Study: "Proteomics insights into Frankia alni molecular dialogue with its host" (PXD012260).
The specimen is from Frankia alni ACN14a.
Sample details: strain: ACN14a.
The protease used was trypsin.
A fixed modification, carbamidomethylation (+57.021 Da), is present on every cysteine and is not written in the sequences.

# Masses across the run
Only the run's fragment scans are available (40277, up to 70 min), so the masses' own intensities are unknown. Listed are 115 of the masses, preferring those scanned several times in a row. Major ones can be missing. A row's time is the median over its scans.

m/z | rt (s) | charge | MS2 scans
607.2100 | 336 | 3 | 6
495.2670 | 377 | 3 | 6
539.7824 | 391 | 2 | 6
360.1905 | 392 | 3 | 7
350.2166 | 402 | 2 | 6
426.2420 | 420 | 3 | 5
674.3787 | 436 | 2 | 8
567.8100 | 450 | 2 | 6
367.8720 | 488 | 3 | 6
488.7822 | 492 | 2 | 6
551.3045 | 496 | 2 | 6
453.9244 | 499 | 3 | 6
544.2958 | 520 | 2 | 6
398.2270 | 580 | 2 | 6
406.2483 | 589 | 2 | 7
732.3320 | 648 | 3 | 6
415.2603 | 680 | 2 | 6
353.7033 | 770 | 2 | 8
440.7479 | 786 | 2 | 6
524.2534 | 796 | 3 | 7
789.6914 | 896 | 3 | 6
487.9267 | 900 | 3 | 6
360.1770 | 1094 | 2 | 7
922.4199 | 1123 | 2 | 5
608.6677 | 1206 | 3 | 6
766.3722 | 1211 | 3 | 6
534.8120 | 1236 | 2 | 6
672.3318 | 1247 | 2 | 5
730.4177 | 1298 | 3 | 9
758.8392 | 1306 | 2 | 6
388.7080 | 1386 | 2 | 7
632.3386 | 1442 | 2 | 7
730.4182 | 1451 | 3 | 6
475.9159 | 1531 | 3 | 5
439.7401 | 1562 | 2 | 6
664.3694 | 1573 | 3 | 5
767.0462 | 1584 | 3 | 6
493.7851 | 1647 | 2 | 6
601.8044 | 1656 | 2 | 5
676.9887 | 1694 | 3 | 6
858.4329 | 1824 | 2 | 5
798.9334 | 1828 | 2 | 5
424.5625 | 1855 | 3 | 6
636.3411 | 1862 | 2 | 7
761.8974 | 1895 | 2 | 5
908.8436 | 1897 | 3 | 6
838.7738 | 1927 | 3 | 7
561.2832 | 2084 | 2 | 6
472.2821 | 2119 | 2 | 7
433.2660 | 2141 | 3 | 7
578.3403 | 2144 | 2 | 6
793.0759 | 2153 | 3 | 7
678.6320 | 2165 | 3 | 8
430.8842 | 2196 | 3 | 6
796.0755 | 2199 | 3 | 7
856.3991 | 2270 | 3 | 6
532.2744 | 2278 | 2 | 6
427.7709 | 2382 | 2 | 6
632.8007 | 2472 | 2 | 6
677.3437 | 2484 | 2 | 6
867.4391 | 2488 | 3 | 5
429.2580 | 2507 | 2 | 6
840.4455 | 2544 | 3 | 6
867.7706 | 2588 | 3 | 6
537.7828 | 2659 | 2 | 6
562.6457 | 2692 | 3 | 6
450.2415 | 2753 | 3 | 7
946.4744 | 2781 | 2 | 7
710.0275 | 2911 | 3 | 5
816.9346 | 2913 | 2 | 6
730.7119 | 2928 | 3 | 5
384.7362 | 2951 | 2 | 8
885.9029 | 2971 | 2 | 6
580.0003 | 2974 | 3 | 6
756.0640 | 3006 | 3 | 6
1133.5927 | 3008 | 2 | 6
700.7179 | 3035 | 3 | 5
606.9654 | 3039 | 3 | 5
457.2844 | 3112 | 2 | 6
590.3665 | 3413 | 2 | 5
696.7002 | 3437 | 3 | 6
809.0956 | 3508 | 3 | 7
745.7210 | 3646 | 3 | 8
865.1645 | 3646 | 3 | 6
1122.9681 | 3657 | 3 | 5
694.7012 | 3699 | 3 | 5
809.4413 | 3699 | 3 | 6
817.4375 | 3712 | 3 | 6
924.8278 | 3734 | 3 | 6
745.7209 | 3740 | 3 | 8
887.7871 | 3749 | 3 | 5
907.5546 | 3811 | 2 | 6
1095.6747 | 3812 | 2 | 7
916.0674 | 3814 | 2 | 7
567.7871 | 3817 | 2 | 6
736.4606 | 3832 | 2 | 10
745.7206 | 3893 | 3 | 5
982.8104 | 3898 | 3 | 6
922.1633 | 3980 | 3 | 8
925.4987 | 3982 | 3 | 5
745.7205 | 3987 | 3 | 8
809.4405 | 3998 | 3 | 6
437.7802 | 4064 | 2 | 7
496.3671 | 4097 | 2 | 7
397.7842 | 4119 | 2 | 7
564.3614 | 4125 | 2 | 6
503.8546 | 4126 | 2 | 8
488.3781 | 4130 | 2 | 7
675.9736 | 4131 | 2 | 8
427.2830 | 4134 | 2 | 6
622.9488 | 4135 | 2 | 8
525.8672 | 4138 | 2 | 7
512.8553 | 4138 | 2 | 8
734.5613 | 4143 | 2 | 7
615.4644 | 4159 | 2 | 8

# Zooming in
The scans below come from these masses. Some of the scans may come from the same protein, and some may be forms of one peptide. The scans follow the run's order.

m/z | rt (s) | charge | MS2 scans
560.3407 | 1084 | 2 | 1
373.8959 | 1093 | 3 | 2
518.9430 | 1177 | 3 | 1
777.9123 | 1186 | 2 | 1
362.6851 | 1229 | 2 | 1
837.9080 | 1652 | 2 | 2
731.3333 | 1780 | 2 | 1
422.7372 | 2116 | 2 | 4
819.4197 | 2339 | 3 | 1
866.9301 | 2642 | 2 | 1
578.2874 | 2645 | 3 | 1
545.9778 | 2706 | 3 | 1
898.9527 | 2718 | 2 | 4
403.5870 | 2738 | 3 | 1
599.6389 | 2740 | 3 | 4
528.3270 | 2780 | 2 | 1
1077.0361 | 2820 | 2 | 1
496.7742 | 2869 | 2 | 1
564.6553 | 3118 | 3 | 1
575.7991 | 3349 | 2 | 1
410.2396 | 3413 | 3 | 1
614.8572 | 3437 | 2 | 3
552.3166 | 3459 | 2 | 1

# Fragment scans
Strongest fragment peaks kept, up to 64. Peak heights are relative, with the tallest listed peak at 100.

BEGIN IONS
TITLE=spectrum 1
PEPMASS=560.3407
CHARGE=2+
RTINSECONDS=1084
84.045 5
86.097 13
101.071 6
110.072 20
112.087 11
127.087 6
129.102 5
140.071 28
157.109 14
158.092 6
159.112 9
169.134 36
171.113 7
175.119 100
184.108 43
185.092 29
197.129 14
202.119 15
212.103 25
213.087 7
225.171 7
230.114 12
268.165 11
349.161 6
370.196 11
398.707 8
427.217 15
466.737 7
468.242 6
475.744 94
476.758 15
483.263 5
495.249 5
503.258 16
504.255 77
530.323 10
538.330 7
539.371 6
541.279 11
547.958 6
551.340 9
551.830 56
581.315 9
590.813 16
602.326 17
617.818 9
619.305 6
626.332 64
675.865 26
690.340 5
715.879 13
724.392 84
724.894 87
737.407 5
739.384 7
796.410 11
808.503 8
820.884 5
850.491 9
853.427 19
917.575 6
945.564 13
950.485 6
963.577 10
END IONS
What it could be:
1. RILGVPATHR (0.99)
Fragment ions:
175.12  y1
581.32  y5
737.41  y7
850.49  y8
963.58  y9
539.37  b5
808.50  b8
945.56  b9
157.11  y1-H2O
158.09  y1-NH3
917.58  a9
551.34  prec-H2O++
551.83  prec-NH3++
268.17  internal VPA
86.10  imm. L/I
110.07  imm. H
112.09  imm. R-NH3

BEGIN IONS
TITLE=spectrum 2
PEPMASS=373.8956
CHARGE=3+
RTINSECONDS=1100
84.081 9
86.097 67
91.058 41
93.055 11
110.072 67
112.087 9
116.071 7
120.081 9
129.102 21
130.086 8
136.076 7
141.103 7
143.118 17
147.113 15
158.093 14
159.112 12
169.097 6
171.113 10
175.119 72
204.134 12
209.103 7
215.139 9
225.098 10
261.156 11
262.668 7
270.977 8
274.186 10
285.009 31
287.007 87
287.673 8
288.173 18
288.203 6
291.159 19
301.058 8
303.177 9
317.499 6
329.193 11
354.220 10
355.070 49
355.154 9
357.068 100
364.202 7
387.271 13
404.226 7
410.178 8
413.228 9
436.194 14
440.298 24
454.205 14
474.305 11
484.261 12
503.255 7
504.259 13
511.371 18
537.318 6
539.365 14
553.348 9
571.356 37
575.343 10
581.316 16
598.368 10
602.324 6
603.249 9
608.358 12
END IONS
The same neutral mass as scan 1, in a different charge state and at about the same time. Recurring here: that scan's b5, y1 and y5.
What it could be:
1. RILGVPATHR (0.99)
Fragment ions:
175.12  y1
413.23  y3
484.26  y4
581.32  y5
291.16  y5++
440.30  b4
539.37  b5
158.09  y1-NH3
511.37  a5
86.10  imm. L/I
110.07  imm. H
112.09  imm. R-NH3
Further peaks fit a co-eluting peptide: HSQTPPSVLR [z=3] - b2 225.10, y2 288.20, y3 387.27, b4 454.21, y4 474.31, y5 571.36

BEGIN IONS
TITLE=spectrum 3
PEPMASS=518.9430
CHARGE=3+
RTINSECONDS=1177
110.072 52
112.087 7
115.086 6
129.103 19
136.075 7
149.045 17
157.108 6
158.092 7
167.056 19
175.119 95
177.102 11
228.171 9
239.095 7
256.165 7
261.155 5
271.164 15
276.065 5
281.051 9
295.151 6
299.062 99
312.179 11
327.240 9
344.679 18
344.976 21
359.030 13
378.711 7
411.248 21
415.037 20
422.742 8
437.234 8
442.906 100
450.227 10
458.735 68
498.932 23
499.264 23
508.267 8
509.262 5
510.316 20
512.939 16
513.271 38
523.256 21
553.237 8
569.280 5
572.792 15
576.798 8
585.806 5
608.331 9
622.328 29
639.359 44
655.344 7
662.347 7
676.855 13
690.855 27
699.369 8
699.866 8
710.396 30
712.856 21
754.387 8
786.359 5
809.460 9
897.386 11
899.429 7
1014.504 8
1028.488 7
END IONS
What it could be:
1. LDRRPYDEVVHR (0.99)
Fragment ions:
175.12  y1
312.18  y2
411.25  y3
510.32  y4
639.36  y5
754.39  y6
1014.50  y8
585.81  y9++
442.91  y10+++
271.16  b4++
458.74  b7++
523.26  b8++
572.79  b9++
622.33  b10++
690.86  b11++
157.11  y1-H2O
158.09  y1-NH3
295.15  y2-NH3
576.80  y9-H2O++
655.34  y10-NH3++
712.86  y11-NH3++
450.23  b7-NH3++
1028.49  b8-NH3
512.94  prec-H2O+++
513.27  prec-NH3+++
110.07  imm. H
112.09  imm. R-NH3
136.08  imm. Y

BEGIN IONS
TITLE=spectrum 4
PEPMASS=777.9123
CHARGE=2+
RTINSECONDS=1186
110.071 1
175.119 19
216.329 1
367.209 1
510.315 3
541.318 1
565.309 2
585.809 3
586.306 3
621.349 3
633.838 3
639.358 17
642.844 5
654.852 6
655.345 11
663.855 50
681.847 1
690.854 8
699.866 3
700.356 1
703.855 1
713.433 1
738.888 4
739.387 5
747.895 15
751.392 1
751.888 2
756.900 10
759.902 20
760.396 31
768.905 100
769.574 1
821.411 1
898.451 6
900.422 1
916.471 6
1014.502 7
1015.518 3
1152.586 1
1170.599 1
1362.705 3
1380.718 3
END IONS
Same neutral mass as scan 3, in a different charge state and at about the same time. Recurring here: scan 3's b11++, y1, y4, y5, y8 and y9++.
What it could be:
1. LDRRPYDEVVHR (0.99)
Fragment ions:
175.12  y1
510.32  y4
639.36  y5
1014.50  y8
1170.60  y9
585.81  y9++
663.86  y10++
541.32  b4
916.47  b7
1380.72  b11
690.85  b11++
900.42  y7-NH3
1152.59  y9-H2O
654.85  y10-H2O++
655.35  y10-NH3++
367.21  b3-H2O
621.35  b5-NH3
898.45  b7-H2O
1362.71  b11-H2O
681.85  b11-H2O++
768.91  prec-H2O++
110.07  imm. H
586.31  y9++ M+1

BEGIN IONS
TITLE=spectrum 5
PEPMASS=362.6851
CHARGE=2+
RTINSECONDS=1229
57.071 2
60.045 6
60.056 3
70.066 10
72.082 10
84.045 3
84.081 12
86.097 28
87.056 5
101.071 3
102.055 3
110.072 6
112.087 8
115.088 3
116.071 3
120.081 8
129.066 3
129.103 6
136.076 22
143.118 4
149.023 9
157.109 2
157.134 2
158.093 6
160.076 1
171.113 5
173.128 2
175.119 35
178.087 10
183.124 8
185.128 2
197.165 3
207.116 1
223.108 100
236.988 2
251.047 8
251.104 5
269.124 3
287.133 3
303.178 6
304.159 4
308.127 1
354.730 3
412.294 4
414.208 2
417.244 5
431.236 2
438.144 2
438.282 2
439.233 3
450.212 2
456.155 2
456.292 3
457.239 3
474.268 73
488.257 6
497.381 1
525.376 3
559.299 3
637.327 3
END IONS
What it could be:
1. TAYAGNK (0.30)
Fragment ions:
129.10  y1-H2O
84.08  imm. K-NH3
87.06  imm. N
136.08  imm. Y

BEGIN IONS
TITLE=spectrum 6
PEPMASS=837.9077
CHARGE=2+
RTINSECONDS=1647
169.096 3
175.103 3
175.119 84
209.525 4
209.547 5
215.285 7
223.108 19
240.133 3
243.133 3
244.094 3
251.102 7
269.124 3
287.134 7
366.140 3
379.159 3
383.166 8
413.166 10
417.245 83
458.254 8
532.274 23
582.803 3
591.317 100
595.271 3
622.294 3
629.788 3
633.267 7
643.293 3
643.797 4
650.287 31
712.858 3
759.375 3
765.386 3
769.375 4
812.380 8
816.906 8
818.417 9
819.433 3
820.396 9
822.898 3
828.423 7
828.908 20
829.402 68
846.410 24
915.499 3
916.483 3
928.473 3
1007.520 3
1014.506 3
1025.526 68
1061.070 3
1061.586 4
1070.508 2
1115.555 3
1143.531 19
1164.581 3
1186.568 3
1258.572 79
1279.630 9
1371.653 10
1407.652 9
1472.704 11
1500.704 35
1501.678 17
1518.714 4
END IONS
What it could be:
1. SYQDRPVPAEDLER (0.99)
Fragment ions:
175.12  y1
417.25  y3
532.27  y4
829.40  y7
928.47  y8
1025.53  y9
591.32  y10++
712.86  y12++
251.10  b2
379.16  b3
650.29  b5
846.41  b7
1014.51  b9
1143.53  b10
1258.57  b11
629.79  b11++
1371.65  b12
1500.70  b13
287.13  y2-NH3
812.38  y7-NH3
1007.52  y9-H2O
582.80  y10-NH3++
1279.63  y11-NH3
633.27  b5-NH3
223.11  a2
622.29  a5
818.42  a7
1115.56  a10
1472.70  a13
828.91  prec-H2O++
169.10  internal PA
243.13  internal LE
244.09  internal QD
413.17  internal PAED

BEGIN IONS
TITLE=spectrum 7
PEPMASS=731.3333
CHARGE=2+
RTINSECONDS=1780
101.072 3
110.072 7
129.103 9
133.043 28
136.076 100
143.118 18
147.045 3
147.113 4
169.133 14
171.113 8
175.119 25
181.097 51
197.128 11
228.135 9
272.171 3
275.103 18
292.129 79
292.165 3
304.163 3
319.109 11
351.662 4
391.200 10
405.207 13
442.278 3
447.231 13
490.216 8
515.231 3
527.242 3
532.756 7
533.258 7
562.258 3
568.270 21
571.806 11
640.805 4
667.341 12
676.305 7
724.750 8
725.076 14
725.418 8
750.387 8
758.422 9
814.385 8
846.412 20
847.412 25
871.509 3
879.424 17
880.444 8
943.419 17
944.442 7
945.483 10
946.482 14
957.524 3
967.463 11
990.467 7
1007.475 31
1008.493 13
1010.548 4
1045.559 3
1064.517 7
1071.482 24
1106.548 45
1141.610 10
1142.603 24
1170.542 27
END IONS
What it could be:
1. YQVQEM[Oxidation]VYTER (0.90)
Fragment ions:
175.12  y1
304.16  y2
405.21  y3
568.27  y4
667.34  y5
814.39  y6
943.42  y7
1071.48  y8
1170.54  y9
292.13  b2
391.20  b3
879.42  y7-CH4SO
1007.48  y8-CH4SO
527.24  y8-H2O++
1106.55  y9-CH4SO
640.81  y10-H2O++
275.10  b2-NH3
101.07  imm. Q
136.08  imm. Y
Further peaks fit a co-eluting peptide: TGCPVVGINDSGGAR [z=2] - b3 319.11, y5 447.23, b5 515.23, y6 562.26, y7 676.31, y9 846.41

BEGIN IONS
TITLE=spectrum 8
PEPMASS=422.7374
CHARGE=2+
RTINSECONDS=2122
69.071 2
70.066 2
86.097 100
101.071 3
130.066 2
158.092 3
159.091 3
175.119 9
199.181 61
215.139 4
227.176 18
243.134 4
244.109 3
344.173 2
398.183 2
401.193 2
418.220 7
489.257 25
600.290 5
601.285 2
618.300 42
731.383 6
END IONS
What it could be:
1. ILEAGWR (0.99)
Fragment ions:
175.12  y1
418.22  y3
489.26  y4
618.30  y5
731.38  y6
227.18  b2
158.09  y1-NH3
344.17  y2-NH3
401.19  y3-NH3
600.29  y5-H2O
199.18  a2
215.14  internal LE-CO
243.13  internal LE
244.11  internal GW
86.10  imm. L/I
159.09  imm. W

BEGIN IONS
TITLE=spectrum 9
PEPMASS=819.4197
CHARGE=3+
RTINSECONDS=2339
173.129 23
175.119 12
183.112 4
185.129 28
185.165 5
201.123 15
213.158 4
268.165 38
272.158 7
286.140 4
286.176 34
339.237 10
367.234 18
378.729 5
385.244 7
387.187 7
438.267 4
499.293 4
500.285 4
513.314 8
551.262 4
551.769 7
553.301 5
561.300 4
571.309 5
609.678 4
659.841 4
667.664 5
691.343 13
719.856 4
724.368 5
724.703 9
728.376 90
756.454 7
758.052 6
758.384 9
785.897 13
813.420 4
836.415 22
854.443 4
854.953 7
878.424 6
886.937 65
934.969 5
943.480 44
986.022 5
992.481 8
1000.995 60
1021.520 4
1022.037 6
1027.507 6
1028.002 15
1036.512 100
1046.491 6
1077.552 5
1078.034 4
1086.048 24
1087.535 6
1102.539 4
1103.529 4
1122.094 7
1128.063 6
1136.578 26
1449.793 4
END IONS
What it could be:
1. ALTVADITTDHQAYAESRPQLR (0.99)
Fragment ions:
175.12  y1
513.31  y4
756.45  y6
378.73  y6++
659.84  y11++
728.38  y12++
785.90  y13++
836.42  y14++
886.94  y15++
943.48  y16++
1001.00  y17++
1036.51  y18++
1086.05  y19++
724.37  y19+++
1136.58  y20++
758.05  y20+++
185.13  b2
286.18  b3
385.24  b4
571.31  b6
719.86  y12-NH3++
878.42  y15-NH3++
934.97  y16-NH3++
992.48  y17-NH3++
1027.51  y18-H2O++
1028.00  y18-NH3++
1128.06  y20-NH3++
268.17  b3-H2O
367.23  b4-H2O
438.27  b5-H2O
553.30  b6-H2O
813.42  prec-H2O+++
173.13  internal TV-CO
183.11  internal TV-H2O
201.12  internal TV
272.16  internal TVA
286.14  internal VAD
387.19  internal TVAD
724.70  y19+++ M+1
758.38  y20+++ M+1

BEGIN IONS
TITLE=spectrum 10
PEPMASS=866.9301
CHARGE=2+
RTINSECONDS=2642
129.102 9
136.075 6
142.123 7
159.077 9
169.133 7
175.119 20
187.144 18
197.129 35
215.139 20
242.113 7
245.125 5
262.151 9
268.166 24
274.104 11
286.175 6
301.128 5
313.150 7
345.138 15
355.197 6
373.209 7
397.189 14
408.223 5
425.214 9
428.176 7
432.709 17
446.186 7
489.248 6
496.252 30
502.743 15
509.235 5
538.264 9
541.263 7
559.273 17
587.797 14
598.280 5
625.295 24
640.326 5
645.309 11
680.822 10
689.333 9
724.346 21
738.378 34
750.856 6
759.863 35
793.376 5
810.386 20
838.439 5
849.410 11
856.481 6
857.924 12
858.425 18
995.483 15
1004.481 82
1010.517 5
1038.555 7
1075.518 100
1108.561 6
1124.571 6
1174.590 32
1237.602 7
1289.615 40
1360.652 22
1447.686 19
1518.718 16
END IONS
What it could be:
1. LTASADVAHEIEAYSR (0.99)
Fragment ions:
175.12  y1
262.15  y2
425.21  y3
496.25  y4
625.30  y5
738.38  y6
1004.48  y8
502.74  y8++
1075.52  y9
538.26  y9++
1174.59  y10
587.80  y10++
1289.62  y11
645.31  y11++
1360.65  y12
680.82  y12++
1447.69  y13
724.35  y13++
1518.72  y14
759.86  y14++
810.39  y15++
215.14  b2
286.18  b3
373.21  b4
559.27  b6
995.48  b10
1108.56  b11
1237.60  b12
245.13  y2-NH3
849.41  y7-H2O
750.86  y14-H2O++
197.13  b2-H2O
268.17  b3-H2O
355.20  b4-H2O
541.26  b6-H2O
640.33  b7-H2O
187.14  a2
857.92  prec-H2O++
858.43  prec-NH3++
159.08  internal AS
274.10  internal SAD
345.14  internal ASAD
509.24  internal HEIE
136.08  imm. Y

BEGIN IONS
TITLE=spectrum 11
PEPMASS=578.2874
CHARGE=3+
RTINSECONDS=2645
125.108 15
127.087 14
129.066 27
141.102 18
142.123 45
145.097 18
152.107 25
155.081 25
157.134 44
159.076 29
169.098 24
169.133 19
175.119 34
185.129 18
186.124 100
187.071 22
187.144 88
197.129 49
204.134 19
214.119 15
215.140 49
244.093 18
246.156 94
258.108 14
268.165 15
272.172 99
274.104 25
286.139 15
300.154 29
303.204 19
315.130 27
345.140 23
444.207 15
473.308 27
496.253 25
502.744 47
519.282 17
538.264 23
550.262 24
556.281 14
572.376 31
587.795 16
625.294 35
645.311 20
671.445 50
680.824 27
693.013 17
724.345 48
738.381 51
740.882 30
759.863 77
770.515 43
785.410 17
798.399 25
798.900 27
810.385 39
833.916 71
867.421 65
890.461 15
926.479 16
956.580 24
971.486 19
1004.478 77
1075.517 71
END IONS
Same neutral mass as scan 10, in a different charge state and at about the same time. The peaks in common include that scan's y9, y9++, y10++, y11++, y12++, y13++, y14++ and y15++.
What it could be:
1. LTASADVAHEIEAYSR (0.99)
Fragment ions:
175.12  y1
496.25  y4
625.29  y5
738.38  y6
867.42  y7
1004.48  y8
502.74  y8++
1075.52  y9
538.26  y9++
587.80  y10++
645.31  y11++
680.82  y12++
724.35  y13++
759.86  y14++
810.39  y15++
215.14  b2
197.13  b2-H2O
268.17  b3-H2O
187.14  a2
274.10  internal SAD
286.14  internal ADV
345.14  internal ASAD

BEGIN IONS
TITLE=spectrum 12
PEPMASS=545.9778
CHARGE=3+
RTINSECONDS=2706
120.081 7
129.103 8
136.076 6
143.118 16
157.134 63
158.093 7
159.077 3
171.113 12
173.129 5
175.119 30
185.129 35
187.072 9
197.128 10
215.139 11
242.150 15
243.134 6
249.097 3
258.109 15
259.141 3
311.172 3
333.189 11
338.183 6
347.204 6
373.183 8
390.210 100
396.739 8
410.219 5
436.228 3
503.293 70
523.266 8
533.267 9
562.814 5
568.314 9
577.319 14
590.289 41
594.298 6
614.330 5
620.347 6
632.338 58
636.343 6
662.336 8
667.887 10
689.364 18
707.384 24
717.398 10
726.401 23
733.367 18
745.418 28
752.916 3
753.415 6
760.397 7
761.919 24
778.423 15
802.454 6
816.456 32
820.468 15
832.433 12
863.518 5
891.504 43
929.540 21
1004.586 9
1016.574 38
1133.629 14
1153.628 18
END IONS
What it could be:
1. LAGLQHSLALEIGGTR (0.99)
Fragment ions:
175.12  y1
333.19  y3
390.21  y4
503.29  y5
632.34  y6
745.42  y7
816.46  y8
929.54  y9
1016.57  y10
1153.63  y11
577.32  y11++
726.40  y14++
761.92  y15++
185.13  b2
242.15  b3
620.35  b6
707.38  b7
820.47  b8
891.50  b9
1004.59  b10
1133.63  b11
158.09  y1-NH3
259.14  y2-NH3
373.18  y4-NH3
614.33  y6-H2O
568.31  y11-H2O++
717.40  y14-H2O++
752.92  y15-H2O++
802.45  b8-H2O
157.13  a2
143.12  internal GL-CO
159.08  internal GT
171.11  internal GL
215.14  internal LE-CO
243.13  internal LE
338.18  internal HSL
436.23  internal GLQH
Further peaks fit a co-eluting peptide: QAFKDIVAAVGGETAR [z=3] - y3 347.20, y5 533.27, b5 590.29, y8 760.40

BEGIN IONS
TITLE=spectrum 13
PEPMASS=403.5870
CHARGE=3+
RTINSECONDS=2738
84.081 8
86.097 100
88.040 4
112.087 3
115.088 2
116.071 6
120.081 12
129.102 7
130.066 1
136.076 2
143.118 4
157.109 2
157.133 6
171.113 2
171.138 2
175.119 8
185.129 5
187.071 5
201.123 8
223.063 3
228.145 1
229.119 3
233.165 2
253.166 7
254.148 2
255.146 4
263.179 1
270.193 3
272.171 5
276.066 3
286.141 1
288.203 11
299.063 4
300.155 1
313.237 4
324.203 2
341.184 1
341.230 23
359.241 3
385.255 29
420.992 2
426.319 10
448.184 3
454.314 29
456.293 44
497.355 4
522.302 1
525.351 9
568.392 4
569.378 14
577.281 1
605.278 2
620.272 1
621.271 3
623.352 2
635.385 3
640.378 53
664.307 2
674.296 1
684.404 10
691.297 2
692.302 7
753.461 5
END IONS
What it could be:
1. RALIADLALRP (0.99)
Fragment ions:
116.07  y1
272.17  y2
385.26  y3
456.29  y4
569.38  y5
684.40  y6
228.15  b2
341.23  b3
454.31  b4
525.35  b5
263.18  b5++
640.38  b6
753.46  b7
255.15  y2-NH3
324.20  b3-NH3
623.35  b6-NH3
313.24  a3
426.32  a4
497.36  a5
157.13  internal AL-CO
185.13  internal AL
187.07  internal AD
201.12  internal DL-CO
229.12  internal DL
270.19  internal LR
300.16  internal IAD
86.10  imm. L/I
88.04  imm. D
112.09  imm. R-NH3

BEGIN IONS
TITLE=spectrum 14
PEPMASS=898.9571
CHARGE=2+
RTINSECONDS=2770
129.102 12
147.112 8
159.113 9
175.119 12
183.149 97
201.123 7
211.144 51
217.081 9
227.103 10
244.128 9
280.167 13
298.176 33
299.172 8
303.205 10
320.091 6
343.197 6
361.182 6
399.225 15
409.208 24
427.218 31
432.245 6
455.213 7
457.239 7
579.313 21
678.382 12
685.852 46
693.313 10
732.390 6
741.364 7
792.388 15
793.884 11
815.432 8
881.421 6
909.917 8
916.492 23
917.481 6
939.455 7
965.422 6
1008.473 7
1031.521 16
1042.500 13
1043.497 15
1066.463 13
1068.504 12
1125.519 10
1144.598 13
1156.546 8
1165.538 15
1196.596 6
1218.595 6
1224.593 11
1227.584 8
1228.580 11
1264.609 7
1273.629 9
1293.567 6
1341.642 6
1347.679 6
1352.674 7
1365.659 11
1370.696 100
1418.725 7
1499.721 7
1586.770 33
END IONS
What it could be:
1. PISEPELDTHVFEGVK (0.99)
Fragment ions:
147.11  y1
303.21  y3
432.25  y4
579.31  y5
678.38  y6
815.43  y7
916.49  y8
1031.52  y9
1144.60  y10
1273.63  y11
1370.70  y12
685.85  y12++
1499.72  y13
1586.77  y14
793.88  y14++
211.14  b2
298.18  b3
427.22  b4
881.42  b8
1218.60  b11
1365.66  b12
129.10  y1-H2O
1352.67  y12-H2O
741.36  y13-H2O++
280.17  b3-H2O
409.21  b4-H2O
183.15  a2
399.23  a4
201.12  internal IS
217.08  internal SE
227.10  internal EP
455.21  internal PELD

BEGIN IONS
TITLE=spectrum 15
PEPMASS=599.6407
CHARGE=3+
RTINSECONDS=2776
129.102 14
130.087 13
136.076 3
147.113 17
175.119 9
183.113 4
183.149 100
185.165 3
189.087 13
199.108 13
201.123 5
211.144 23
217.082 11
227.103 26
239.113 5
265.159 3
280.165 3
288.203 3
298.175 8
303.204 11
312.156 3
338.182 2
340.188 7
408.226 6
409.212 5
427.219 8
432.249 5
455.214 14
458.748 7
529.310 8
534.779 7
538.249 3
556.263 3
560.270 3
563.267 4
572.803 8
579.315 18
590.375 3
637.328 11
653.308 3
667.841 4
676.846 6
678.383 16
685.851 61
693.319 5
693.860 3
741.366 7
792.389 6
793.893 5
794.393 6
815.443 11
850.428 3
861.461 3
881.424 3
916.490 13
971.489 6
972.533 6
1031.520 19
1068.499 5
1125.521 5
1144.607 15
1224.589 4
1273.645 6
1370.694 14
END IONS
The same neutral mass as scan 14, in a different charge state and at about the same time. The peaks in common include scan 14's y7, y8, y9, y10, y11, y12, y12++ and y14++.
What it could be:
1. PISEPELDTHVFEGVK (0.99)
Fragment ions:
147.11  y1
303.20  y3
432.25  y4
579.32  y5
678.38  y6
815.44  y7
408.23  y7++
916.49  y8
458.75  y8++
1031.52  y9
1144.61  y10
572.80  y10++
1273.65  y11
637.33  y11++
1370.69  y12
685.85  y12++
793.89  y14++
850.43  y15++
211.14  b2
298.18  b3
427.22  b4
653.31  b6
881.42  b8
560.27  b10++
129.10  y1-H2O
130.09  y1-NH3
676.85  y12-H2O++
741.37  y13-H2O++
280.17  b3-H2O
409.21  b4-H2O
183.15  a2
183.11  internal IS-H2O
189.09  internal SE-CO
199.11  internal EP-CO
201.12  internal IS
217.08  internal SE
227.10  internal EP
239.11  internal TH
338.18  internal THV
340.19  internal PEL
455.21  internal PELD
556.26  internal PELDT
693.32  internal PELDTH
794.39  y14++ M+1

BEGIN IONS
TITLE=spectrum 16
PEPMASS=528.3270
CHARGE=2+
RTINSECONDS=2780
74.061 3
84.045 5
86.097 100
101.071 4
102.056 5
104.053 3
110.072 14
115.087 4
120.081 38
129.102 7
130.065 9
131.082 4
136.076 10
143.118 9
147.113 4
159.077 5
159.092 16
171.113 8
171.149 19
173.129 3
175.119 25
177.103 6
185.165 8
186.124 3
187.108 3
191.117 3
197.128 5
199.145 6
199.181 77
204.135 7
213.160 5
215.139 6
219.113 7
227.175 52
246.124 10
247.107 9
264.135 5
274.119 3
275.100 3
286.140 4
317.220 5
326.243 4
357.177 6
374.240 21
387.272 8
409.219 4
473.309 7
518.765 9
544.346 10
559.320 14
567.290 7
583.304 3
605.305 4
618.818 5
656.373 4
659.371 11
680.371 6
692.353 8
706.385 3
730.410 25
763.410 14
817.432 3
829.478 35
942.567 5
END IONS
What it could be:
1. ILVADAVGLGK (0.99)
Fragment ions:
147.11  y1
204.14  y2
317.22  y3
374.24  y4
473.31  y5
544.35  y6
659.37  y7
730.41  y8
829.48  y9
942.57  y10
227.18  b2
326.24  b3
129.10  y1-H2O
186.12  y2-H2O
187.11  y2-NH3
199.18  a2
143.12  internal VA-CO
171.11  internal VA
185.17  internal LV-CO
213.16  internal LV
286.14  internal VAD
357.18  internal VADA
86.10  imm. L/I

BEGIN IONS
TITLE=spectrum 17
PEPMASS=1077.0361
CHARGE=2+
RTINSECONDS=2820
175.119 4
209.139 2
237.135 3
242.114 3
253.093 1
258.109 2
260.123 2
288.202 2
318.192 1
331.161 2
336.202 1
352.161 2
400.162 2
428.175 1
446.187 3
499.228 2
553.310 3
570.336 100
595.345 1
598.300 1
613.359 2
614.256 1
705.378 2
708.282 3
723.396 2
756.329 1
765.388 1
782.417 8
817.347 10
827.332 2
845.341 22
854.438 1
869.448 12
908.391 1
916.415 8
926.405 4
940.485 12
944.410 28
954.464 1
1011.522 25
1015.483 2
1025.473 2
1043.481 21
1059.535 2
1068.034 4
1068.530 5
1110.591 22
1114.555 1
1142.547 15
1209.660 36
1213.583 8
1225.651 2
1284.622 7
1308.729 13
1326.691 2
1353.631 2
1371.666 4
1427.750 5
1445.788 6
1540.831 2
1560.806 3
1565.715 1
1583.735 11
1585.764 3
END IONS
What it could be:
1. STAADFDHVVVAASPDPANLR (0.99)
Fragment ions:
175.12  y1
288.20  y2
570.34  y5
782.42  y7
869.45  y8
940.49  y9
1011.52  y10
1110.59  y11
1209.66  y12
1308.73  y13
1445.79  y14
723.40  y14++
1560.81  y15
854.44  y16++
260.12  b3
331.16  b4
446.19  b5
708.28  b7
845.34  b8
944.41  b9
1043.48  b10
1142.55  b11
1213.58  b12
1284.62  b13
1371.67  b14
1583.74  b16
553.31  y5-NH3
765.39  y7-NH3
242.11  b3-H2O
428.18  b5-H2O
827.33  b8-H2O
926.41  b9-H2O
1025.47  b10-H2O
1353.63  b14-H2O
1565.72  b16-H2O
817.35  a8
916.42  a9
1015.48  a10
1114.56  a11
1068.03  prec-H2O++
1068.53  prec-NH3++
209.14  internal HV-CO
237.14  internal HV
253.09  internal DH
258.11  internal AAD
336.20  internal HVV
352.16  internal DHV
400.16  internal FDH
499.23  internal FDHV
Further peaks fit a co-eluting peptide: VAVETLITTGQVHVAGEVTTK [z=2] - b6 613.36, y7 705.38, y12 1225.65, y14 1427.75, y15 1540.83

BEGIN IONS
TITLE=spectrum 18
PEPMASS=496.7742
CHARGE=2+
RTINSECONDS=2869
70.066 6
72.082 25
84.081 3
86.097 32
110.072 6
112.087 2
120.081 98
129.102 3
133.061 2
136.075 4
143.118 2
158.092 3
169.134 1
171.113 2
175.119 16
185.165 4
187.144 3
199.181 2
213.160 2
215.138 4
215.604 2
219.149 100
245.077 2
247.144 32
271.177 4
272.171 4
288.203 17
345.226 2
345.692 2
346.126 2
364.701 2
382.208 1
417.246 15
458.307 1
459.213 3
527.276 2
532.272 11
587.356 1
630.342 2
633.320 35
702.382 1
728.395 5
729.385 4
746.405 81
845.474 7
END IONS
What it could be:
1. FVLTDELR (0.99)
Fragment ions:
175.12  y1
288.20  y2
417.25  y3
532.27  y4
633.32  y5
746.41  y6
845.47  y7
247.14  b2
158.09  y1-NH3
271.18  y2-NH3
728.40  y6-H2O
729.39  y6-NH3
364.70  y6-H2O++
219.15  a2
185.17  internal VL-CO
187.14  internal LT-CO
213.16  internal VL
215.14  internal LT
245.08  internal DE
346.13  internal TDE
72.08  imm. V
86.10  imm. L/I
112.09  imm. R-NH3
120.08  imm. F

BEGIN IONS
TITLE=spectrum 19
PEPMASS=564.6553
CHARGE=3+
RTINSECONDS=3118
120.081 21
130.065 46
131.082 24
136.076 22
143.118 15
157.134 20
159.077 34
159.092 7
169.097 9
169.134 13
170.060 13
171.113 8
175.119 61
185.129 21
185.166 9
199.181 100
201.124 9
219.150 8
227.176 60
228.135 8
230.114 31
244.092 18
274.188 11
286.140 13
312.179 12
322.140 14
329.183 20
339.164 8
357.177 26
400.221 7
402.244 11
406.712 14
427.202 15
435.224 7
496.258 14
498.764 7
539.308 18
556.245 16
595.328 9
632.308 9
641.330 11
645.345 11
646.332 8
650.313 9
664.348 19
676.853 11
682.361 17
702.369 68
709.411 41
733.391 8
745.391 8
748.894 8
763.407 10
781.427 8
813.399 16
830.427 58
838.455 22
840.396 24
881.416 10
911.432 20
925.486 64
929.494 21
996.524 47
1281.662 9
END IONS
What it could be:
1. LLLAGDLASEGINLHR (0.99)
Fragment ions:
175.12  y1
312.18  y2
539.31  y4
709.41  y6
838.46  y7
925.49  y8
996.52  y9
498.76  y9++
1281.66  y12
641.33  y12++
676.85  y13++
733.39  y14++
227.18  b2
781.43  y15-NH3++
199.18  a2
244.09  internal AGD
286.14  internal GDL
357.18  internal LAGD
Further peaks fit a co-eluting peptide: SAAVTGYLVQGGWQVR [z=3] - b2 159.08, b3 230.11, y2 274.19, b4 329.18, y3 402.24, y5 645.35, b7 650.31, y6 702.37, y7 830.43, y8 929.49

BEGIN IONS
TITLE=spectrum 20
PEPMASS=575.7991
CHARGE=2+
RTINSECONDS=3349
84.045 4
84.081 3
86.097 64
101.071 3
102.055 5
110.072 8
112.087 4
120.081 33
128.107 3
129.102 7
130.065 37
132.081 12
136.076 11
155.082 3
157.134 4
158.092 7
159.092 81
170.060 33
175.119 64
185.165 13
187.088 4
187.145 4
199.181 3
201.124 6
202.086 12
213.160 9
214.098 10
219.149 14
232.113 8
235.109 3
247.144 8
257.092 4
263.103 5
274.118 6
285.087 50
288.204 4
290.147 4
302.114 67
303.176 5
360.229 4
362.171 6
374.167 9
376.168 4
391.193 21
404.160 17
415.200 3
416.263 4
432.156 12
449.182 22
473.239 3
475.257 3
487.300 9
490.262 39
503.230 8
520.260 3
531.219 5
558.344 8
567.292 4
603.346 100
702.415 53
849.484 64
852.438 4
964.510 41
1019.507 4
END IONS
What it could be:
1. WDFVLVTDR (0.99)
Fragment ions:
175.12  y1
290.15  y2
391.19  y3
490.26  y4
603.35  y5
702.42  y6
849.48  y7
964.51  y8
302.11  b2
449.18  b3
158.09  y1-NH3
374.17  y3-NH3
473.24  y4-NH3
274.12  a2
185.17  internal VL-CO
201.12  internal VT
213.16  internal VL
219.15  internal FV-CO
235.11  internal DF-CO
247.14  internal FV
263.10  internal DF
360.23  internal FVL
362.17  internal DFV
475.26  internal DFVL
86.10  imm. L/I
112.09  imm. R-NH3
120.08  imm. F
159.09  imm. W

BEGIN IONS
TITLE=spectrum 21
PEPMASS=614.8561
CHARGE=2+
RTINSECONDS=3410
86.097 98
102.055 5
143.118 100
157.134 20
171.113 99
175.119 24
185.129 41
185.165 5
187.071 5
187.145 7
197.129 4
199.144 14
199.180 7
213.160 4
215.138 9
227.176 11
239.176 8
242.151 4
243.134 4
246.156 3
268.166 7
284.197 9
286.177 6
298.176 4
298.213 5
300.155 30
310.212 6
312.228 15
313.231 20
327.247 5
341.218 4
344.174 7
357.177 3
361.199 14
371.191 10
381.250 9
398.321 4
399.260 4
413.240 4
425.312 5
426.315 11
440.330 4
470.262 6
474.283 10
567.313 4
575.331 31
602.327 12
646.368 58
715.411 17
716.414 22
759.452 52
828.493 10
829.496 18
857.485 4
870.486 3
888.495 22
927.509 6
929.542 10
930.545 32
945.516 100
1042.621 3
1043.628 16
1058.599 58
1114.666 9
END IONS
What it could be:
1. AVLGELATIWR (0.99)
Fragment ions:
175.12  y1
361.20  y2
474.28  y3
575.33  y4
646.37  y5
759.45  y6
888.50  y7
945.52  y8
1058.60  y9
171.11  b2
284.20  b3
341.22  b4
470.26  b5
344.17  y2-NH3
870.49  y7-H2O
927.51  y8-H2O
143.12  a2
185.17  internal VL-CO
187.07  internal GE
187.15  internal TI-CO
197.13  internal TI-H2O
213.16  internal VL
215.14  internal TI
243.13  internal EL
268.17  internal LAT-H2O
286.18  internal LAT
300.16  internal LGE
371.19  internal GELA
413.24  internal LGEL
86.10  imm. L/I
102.06  imm. E
Further peaks fit a co-eluting peptide: IALTLLNELAR [z=2] - b2 185.13, y2 246.16, b3 298.21, b4 399.26, y5 602.33, y6 715.41, y7 828.49, y8 929.54, y9 1042.62

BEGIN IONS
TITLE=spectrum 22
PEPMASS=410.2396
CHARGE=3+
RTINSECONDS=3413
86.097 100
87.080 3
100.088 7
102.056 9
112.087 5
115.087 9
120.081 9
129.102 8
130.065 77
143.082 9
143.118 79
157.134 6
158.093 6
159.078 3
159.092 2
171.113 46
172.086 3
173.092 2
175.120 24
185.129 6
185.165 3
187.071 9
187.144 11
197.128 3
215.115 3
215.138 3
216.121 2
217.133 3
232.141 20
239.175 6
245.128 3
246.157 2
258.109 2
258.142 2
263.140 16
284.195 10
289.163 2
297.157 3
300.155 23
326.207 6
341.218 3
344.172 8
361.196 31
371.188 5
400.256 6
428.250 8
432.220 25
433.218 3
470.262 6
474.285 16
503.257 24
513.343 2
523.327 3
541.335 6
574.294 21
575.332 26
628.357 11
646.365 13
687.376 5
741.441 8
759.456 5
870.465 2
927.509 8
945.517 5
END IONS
Same neutral mass as scan 21, at another charge and at about the same time. The peaks in common include that scan's b5, y1, y2, y3, y4, y5, y6 and y8.
What it could be:
1. AVLGELATIWR (0.99)
Fragment ions:
175.12  y1
361.20  y2
474.29  y3
575.33  y4
646.37  y5
759.46  y6
945.52  y8
171.11  b2
284.20  b3
341.22  b4
470.26  b5
158.09  y1-NH3
344.17  y2-NH3
628.36  y5-H2O
741.44  y6-H2O
927.51  y8-H2O
143.12  a2
157.13  internal LA-CO
159.08  internal GE-CO
173.09  internal AT
185.13  internal LA
187.07  internal GE
187.14  internal TI-CO
197.13  internal TI-H2O
215.14  internal TI
300.16  internal LGE
86.10  imm. L/I
102.06  imm. E
112.09  imm. R-NH3
159.09  imm. W

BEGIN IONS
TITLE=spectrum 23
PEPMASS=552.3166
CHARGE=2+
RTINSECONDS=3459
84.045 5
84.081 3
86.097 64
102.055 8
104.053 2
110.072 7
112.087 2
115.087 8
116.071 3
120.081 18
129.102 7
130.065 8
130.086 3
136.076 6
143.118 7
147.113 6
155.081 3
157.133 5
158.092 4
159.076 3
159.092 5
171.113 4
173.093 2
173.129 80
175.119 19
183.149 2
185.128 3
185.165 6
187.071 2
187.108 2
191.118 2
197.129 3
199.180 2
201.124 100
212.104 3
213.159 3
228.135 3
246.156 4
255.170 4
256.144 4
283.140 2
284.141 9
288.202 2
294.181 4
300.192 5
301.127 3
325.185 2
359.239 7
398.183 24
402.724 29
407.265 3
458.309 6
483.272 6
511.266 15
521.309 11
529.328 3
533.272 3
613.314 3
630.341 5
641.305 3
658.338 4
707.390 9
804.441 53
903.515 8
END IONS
What it could be:
1. SLVPWNLFK (0.99)
Fragment ions:
147.11  y1
294.18  y2
407.27  y3
521.31  y4
707.39  y5
804.44  y6
402.72  y6++
903.52  y7
201.12  b2
300.19  b3
129.10  y1-H2O
130.09  y1-NH3
173.13  a2
185.17  internal LV-CO
197.13  internal VP
213.16  internal LV
228.14  internal NL
256.14  internal PW-CO
284.14  internal PW
398.18  internal PWN
511.27  internal PWNL
658.34  internal PWNLF
84.08  imm. K-NH3
86.10  imm. L/I
120.08  imm. F
159.09  imm. W

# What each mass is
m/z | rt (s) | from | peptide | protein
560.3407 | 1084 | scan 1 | RILGVPATHR | NADH dehydrogenase/NAD(P)H nitroreductase (Q0RN18)
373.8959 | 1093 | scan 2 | RILGVPATHR | NADH dehydrogenase/NAD(P)H nitroreductase (Q0RN18)
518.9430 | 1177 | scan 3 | LDRRPYDEVVHR | NADH dehydrogenase/NAD(P)H nitroreductase (Q0RN18)
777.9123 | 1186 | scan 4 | LDRRPYDEVVHR | NADH dehydrogenase/NAD(P)H nitroreductase (Q0RN18)
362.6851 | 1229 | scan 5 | TAYAGNK (only a guess) | Uncharacterized protein (Q0RSQ4), if the peptide is right
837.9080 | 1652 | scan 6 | SYQDRPVPAEDLER | NADH dehydrogenase/NAD(P)H nitroreductase (Q0RN18)
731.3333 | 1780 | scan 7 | YQVQEM[Oxidation]VYTER | DUF3501 domain-containing protein (Q0RFI8)
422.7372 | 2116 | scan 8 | ILEAGWR | NADH dehydrogenase/NAD(P)H nitroreductase (Q0RN18)
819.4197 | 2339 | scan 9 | ALTVADITTDHQAYAESRPQLR | DUF3501 domain-containing protein (Q0RFI8)
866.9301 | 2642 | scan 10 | LTASADVAHEIEAYSR | DUF3501 domain-containing protein (Q0RFI8)
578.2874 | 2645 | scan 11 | LTASADVAHEIEAYSR | DUF3501 domain-containing protein (Q0RFI8)
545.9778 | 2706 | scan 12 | LAGLQHSLALEIGGTR | DUF3501 domain-containing protein (Q0RFI8)
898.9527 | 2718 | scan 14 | PISEPELDTHVFEGVK | Uncharacterized protein (Q0RSQ4)
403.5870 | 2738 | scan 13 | RALIADLALRP | DUF3501 domain-containing protein (Q0RFI8)
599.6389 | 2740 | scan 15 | PISEPELDTHVFEGVK | Uncharacterized protein (Q0RSQ4)
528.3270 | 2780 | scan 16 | ILVADAVGLGK | ATP-dependent helicase (Q0RC72)
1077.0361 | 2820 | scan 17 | STAADFDHVVVAASPDPANLR | Uncharacterized protein (Q0RSQ4)
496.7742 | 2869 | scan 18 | FVLTDELR | DUF3501 domain-containing protein (Q0RFI8)
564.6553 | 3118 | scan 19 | LLLAGDLASEGINLHR | ATP-dependent helicase (Q0RC72)
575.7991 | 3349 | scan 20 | WDFVLVTDR | NADH dehydrogenase/NAD(P)H nitroreductase (Q0RN18)
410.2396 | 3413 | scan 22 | AVLGELATIWR | NADH dehydrogenase/NAD(P)H nitroreductase (Q0RN18)
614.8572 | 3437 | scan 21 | AVLGELATIWR | NADH dehydrogenase/NAD(P)H nitroreductase (Q0RN18)
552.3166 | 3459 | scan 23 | SLVPWNLFK | ATP-dependent helicase (Q0RC72)

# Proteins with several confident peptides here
- Scans 1, 2, 3, 4, 6, 8, 20, 21 and 22: 6 peptides of NADH dehydrogenase/NAD(P)H nitroreductase (FRAAL2428, Q0RN18). These scans cover residues 15-35, 45-64, 127-136 and 157-168 of its 171 residues.
- Scans 7, 9, 10, 11, 12, 13 and 18: 6 peptides of DUF3501 domain-containing protein (FRAAL5115, Q0RFI8). These scans cover residues 2-23, 53-79, 108-123, 150-157 and 188-198 of its 198 residues.
- Scans 14, 15 and 17: 2 peptides of Uncharacterized protein (FRAAL0733, Q0RSQ4). These scans cover residues 30-45 and 253-273 of its 310 residues. Scan 5 may belong here too.
- Scans 16, 19 and 23: 3 peptides of ATP-dependent helicase (FRAAL6332, Q0RC72). These scans cover residues 123-133, 363-371 and 502-517 of its 938 residues.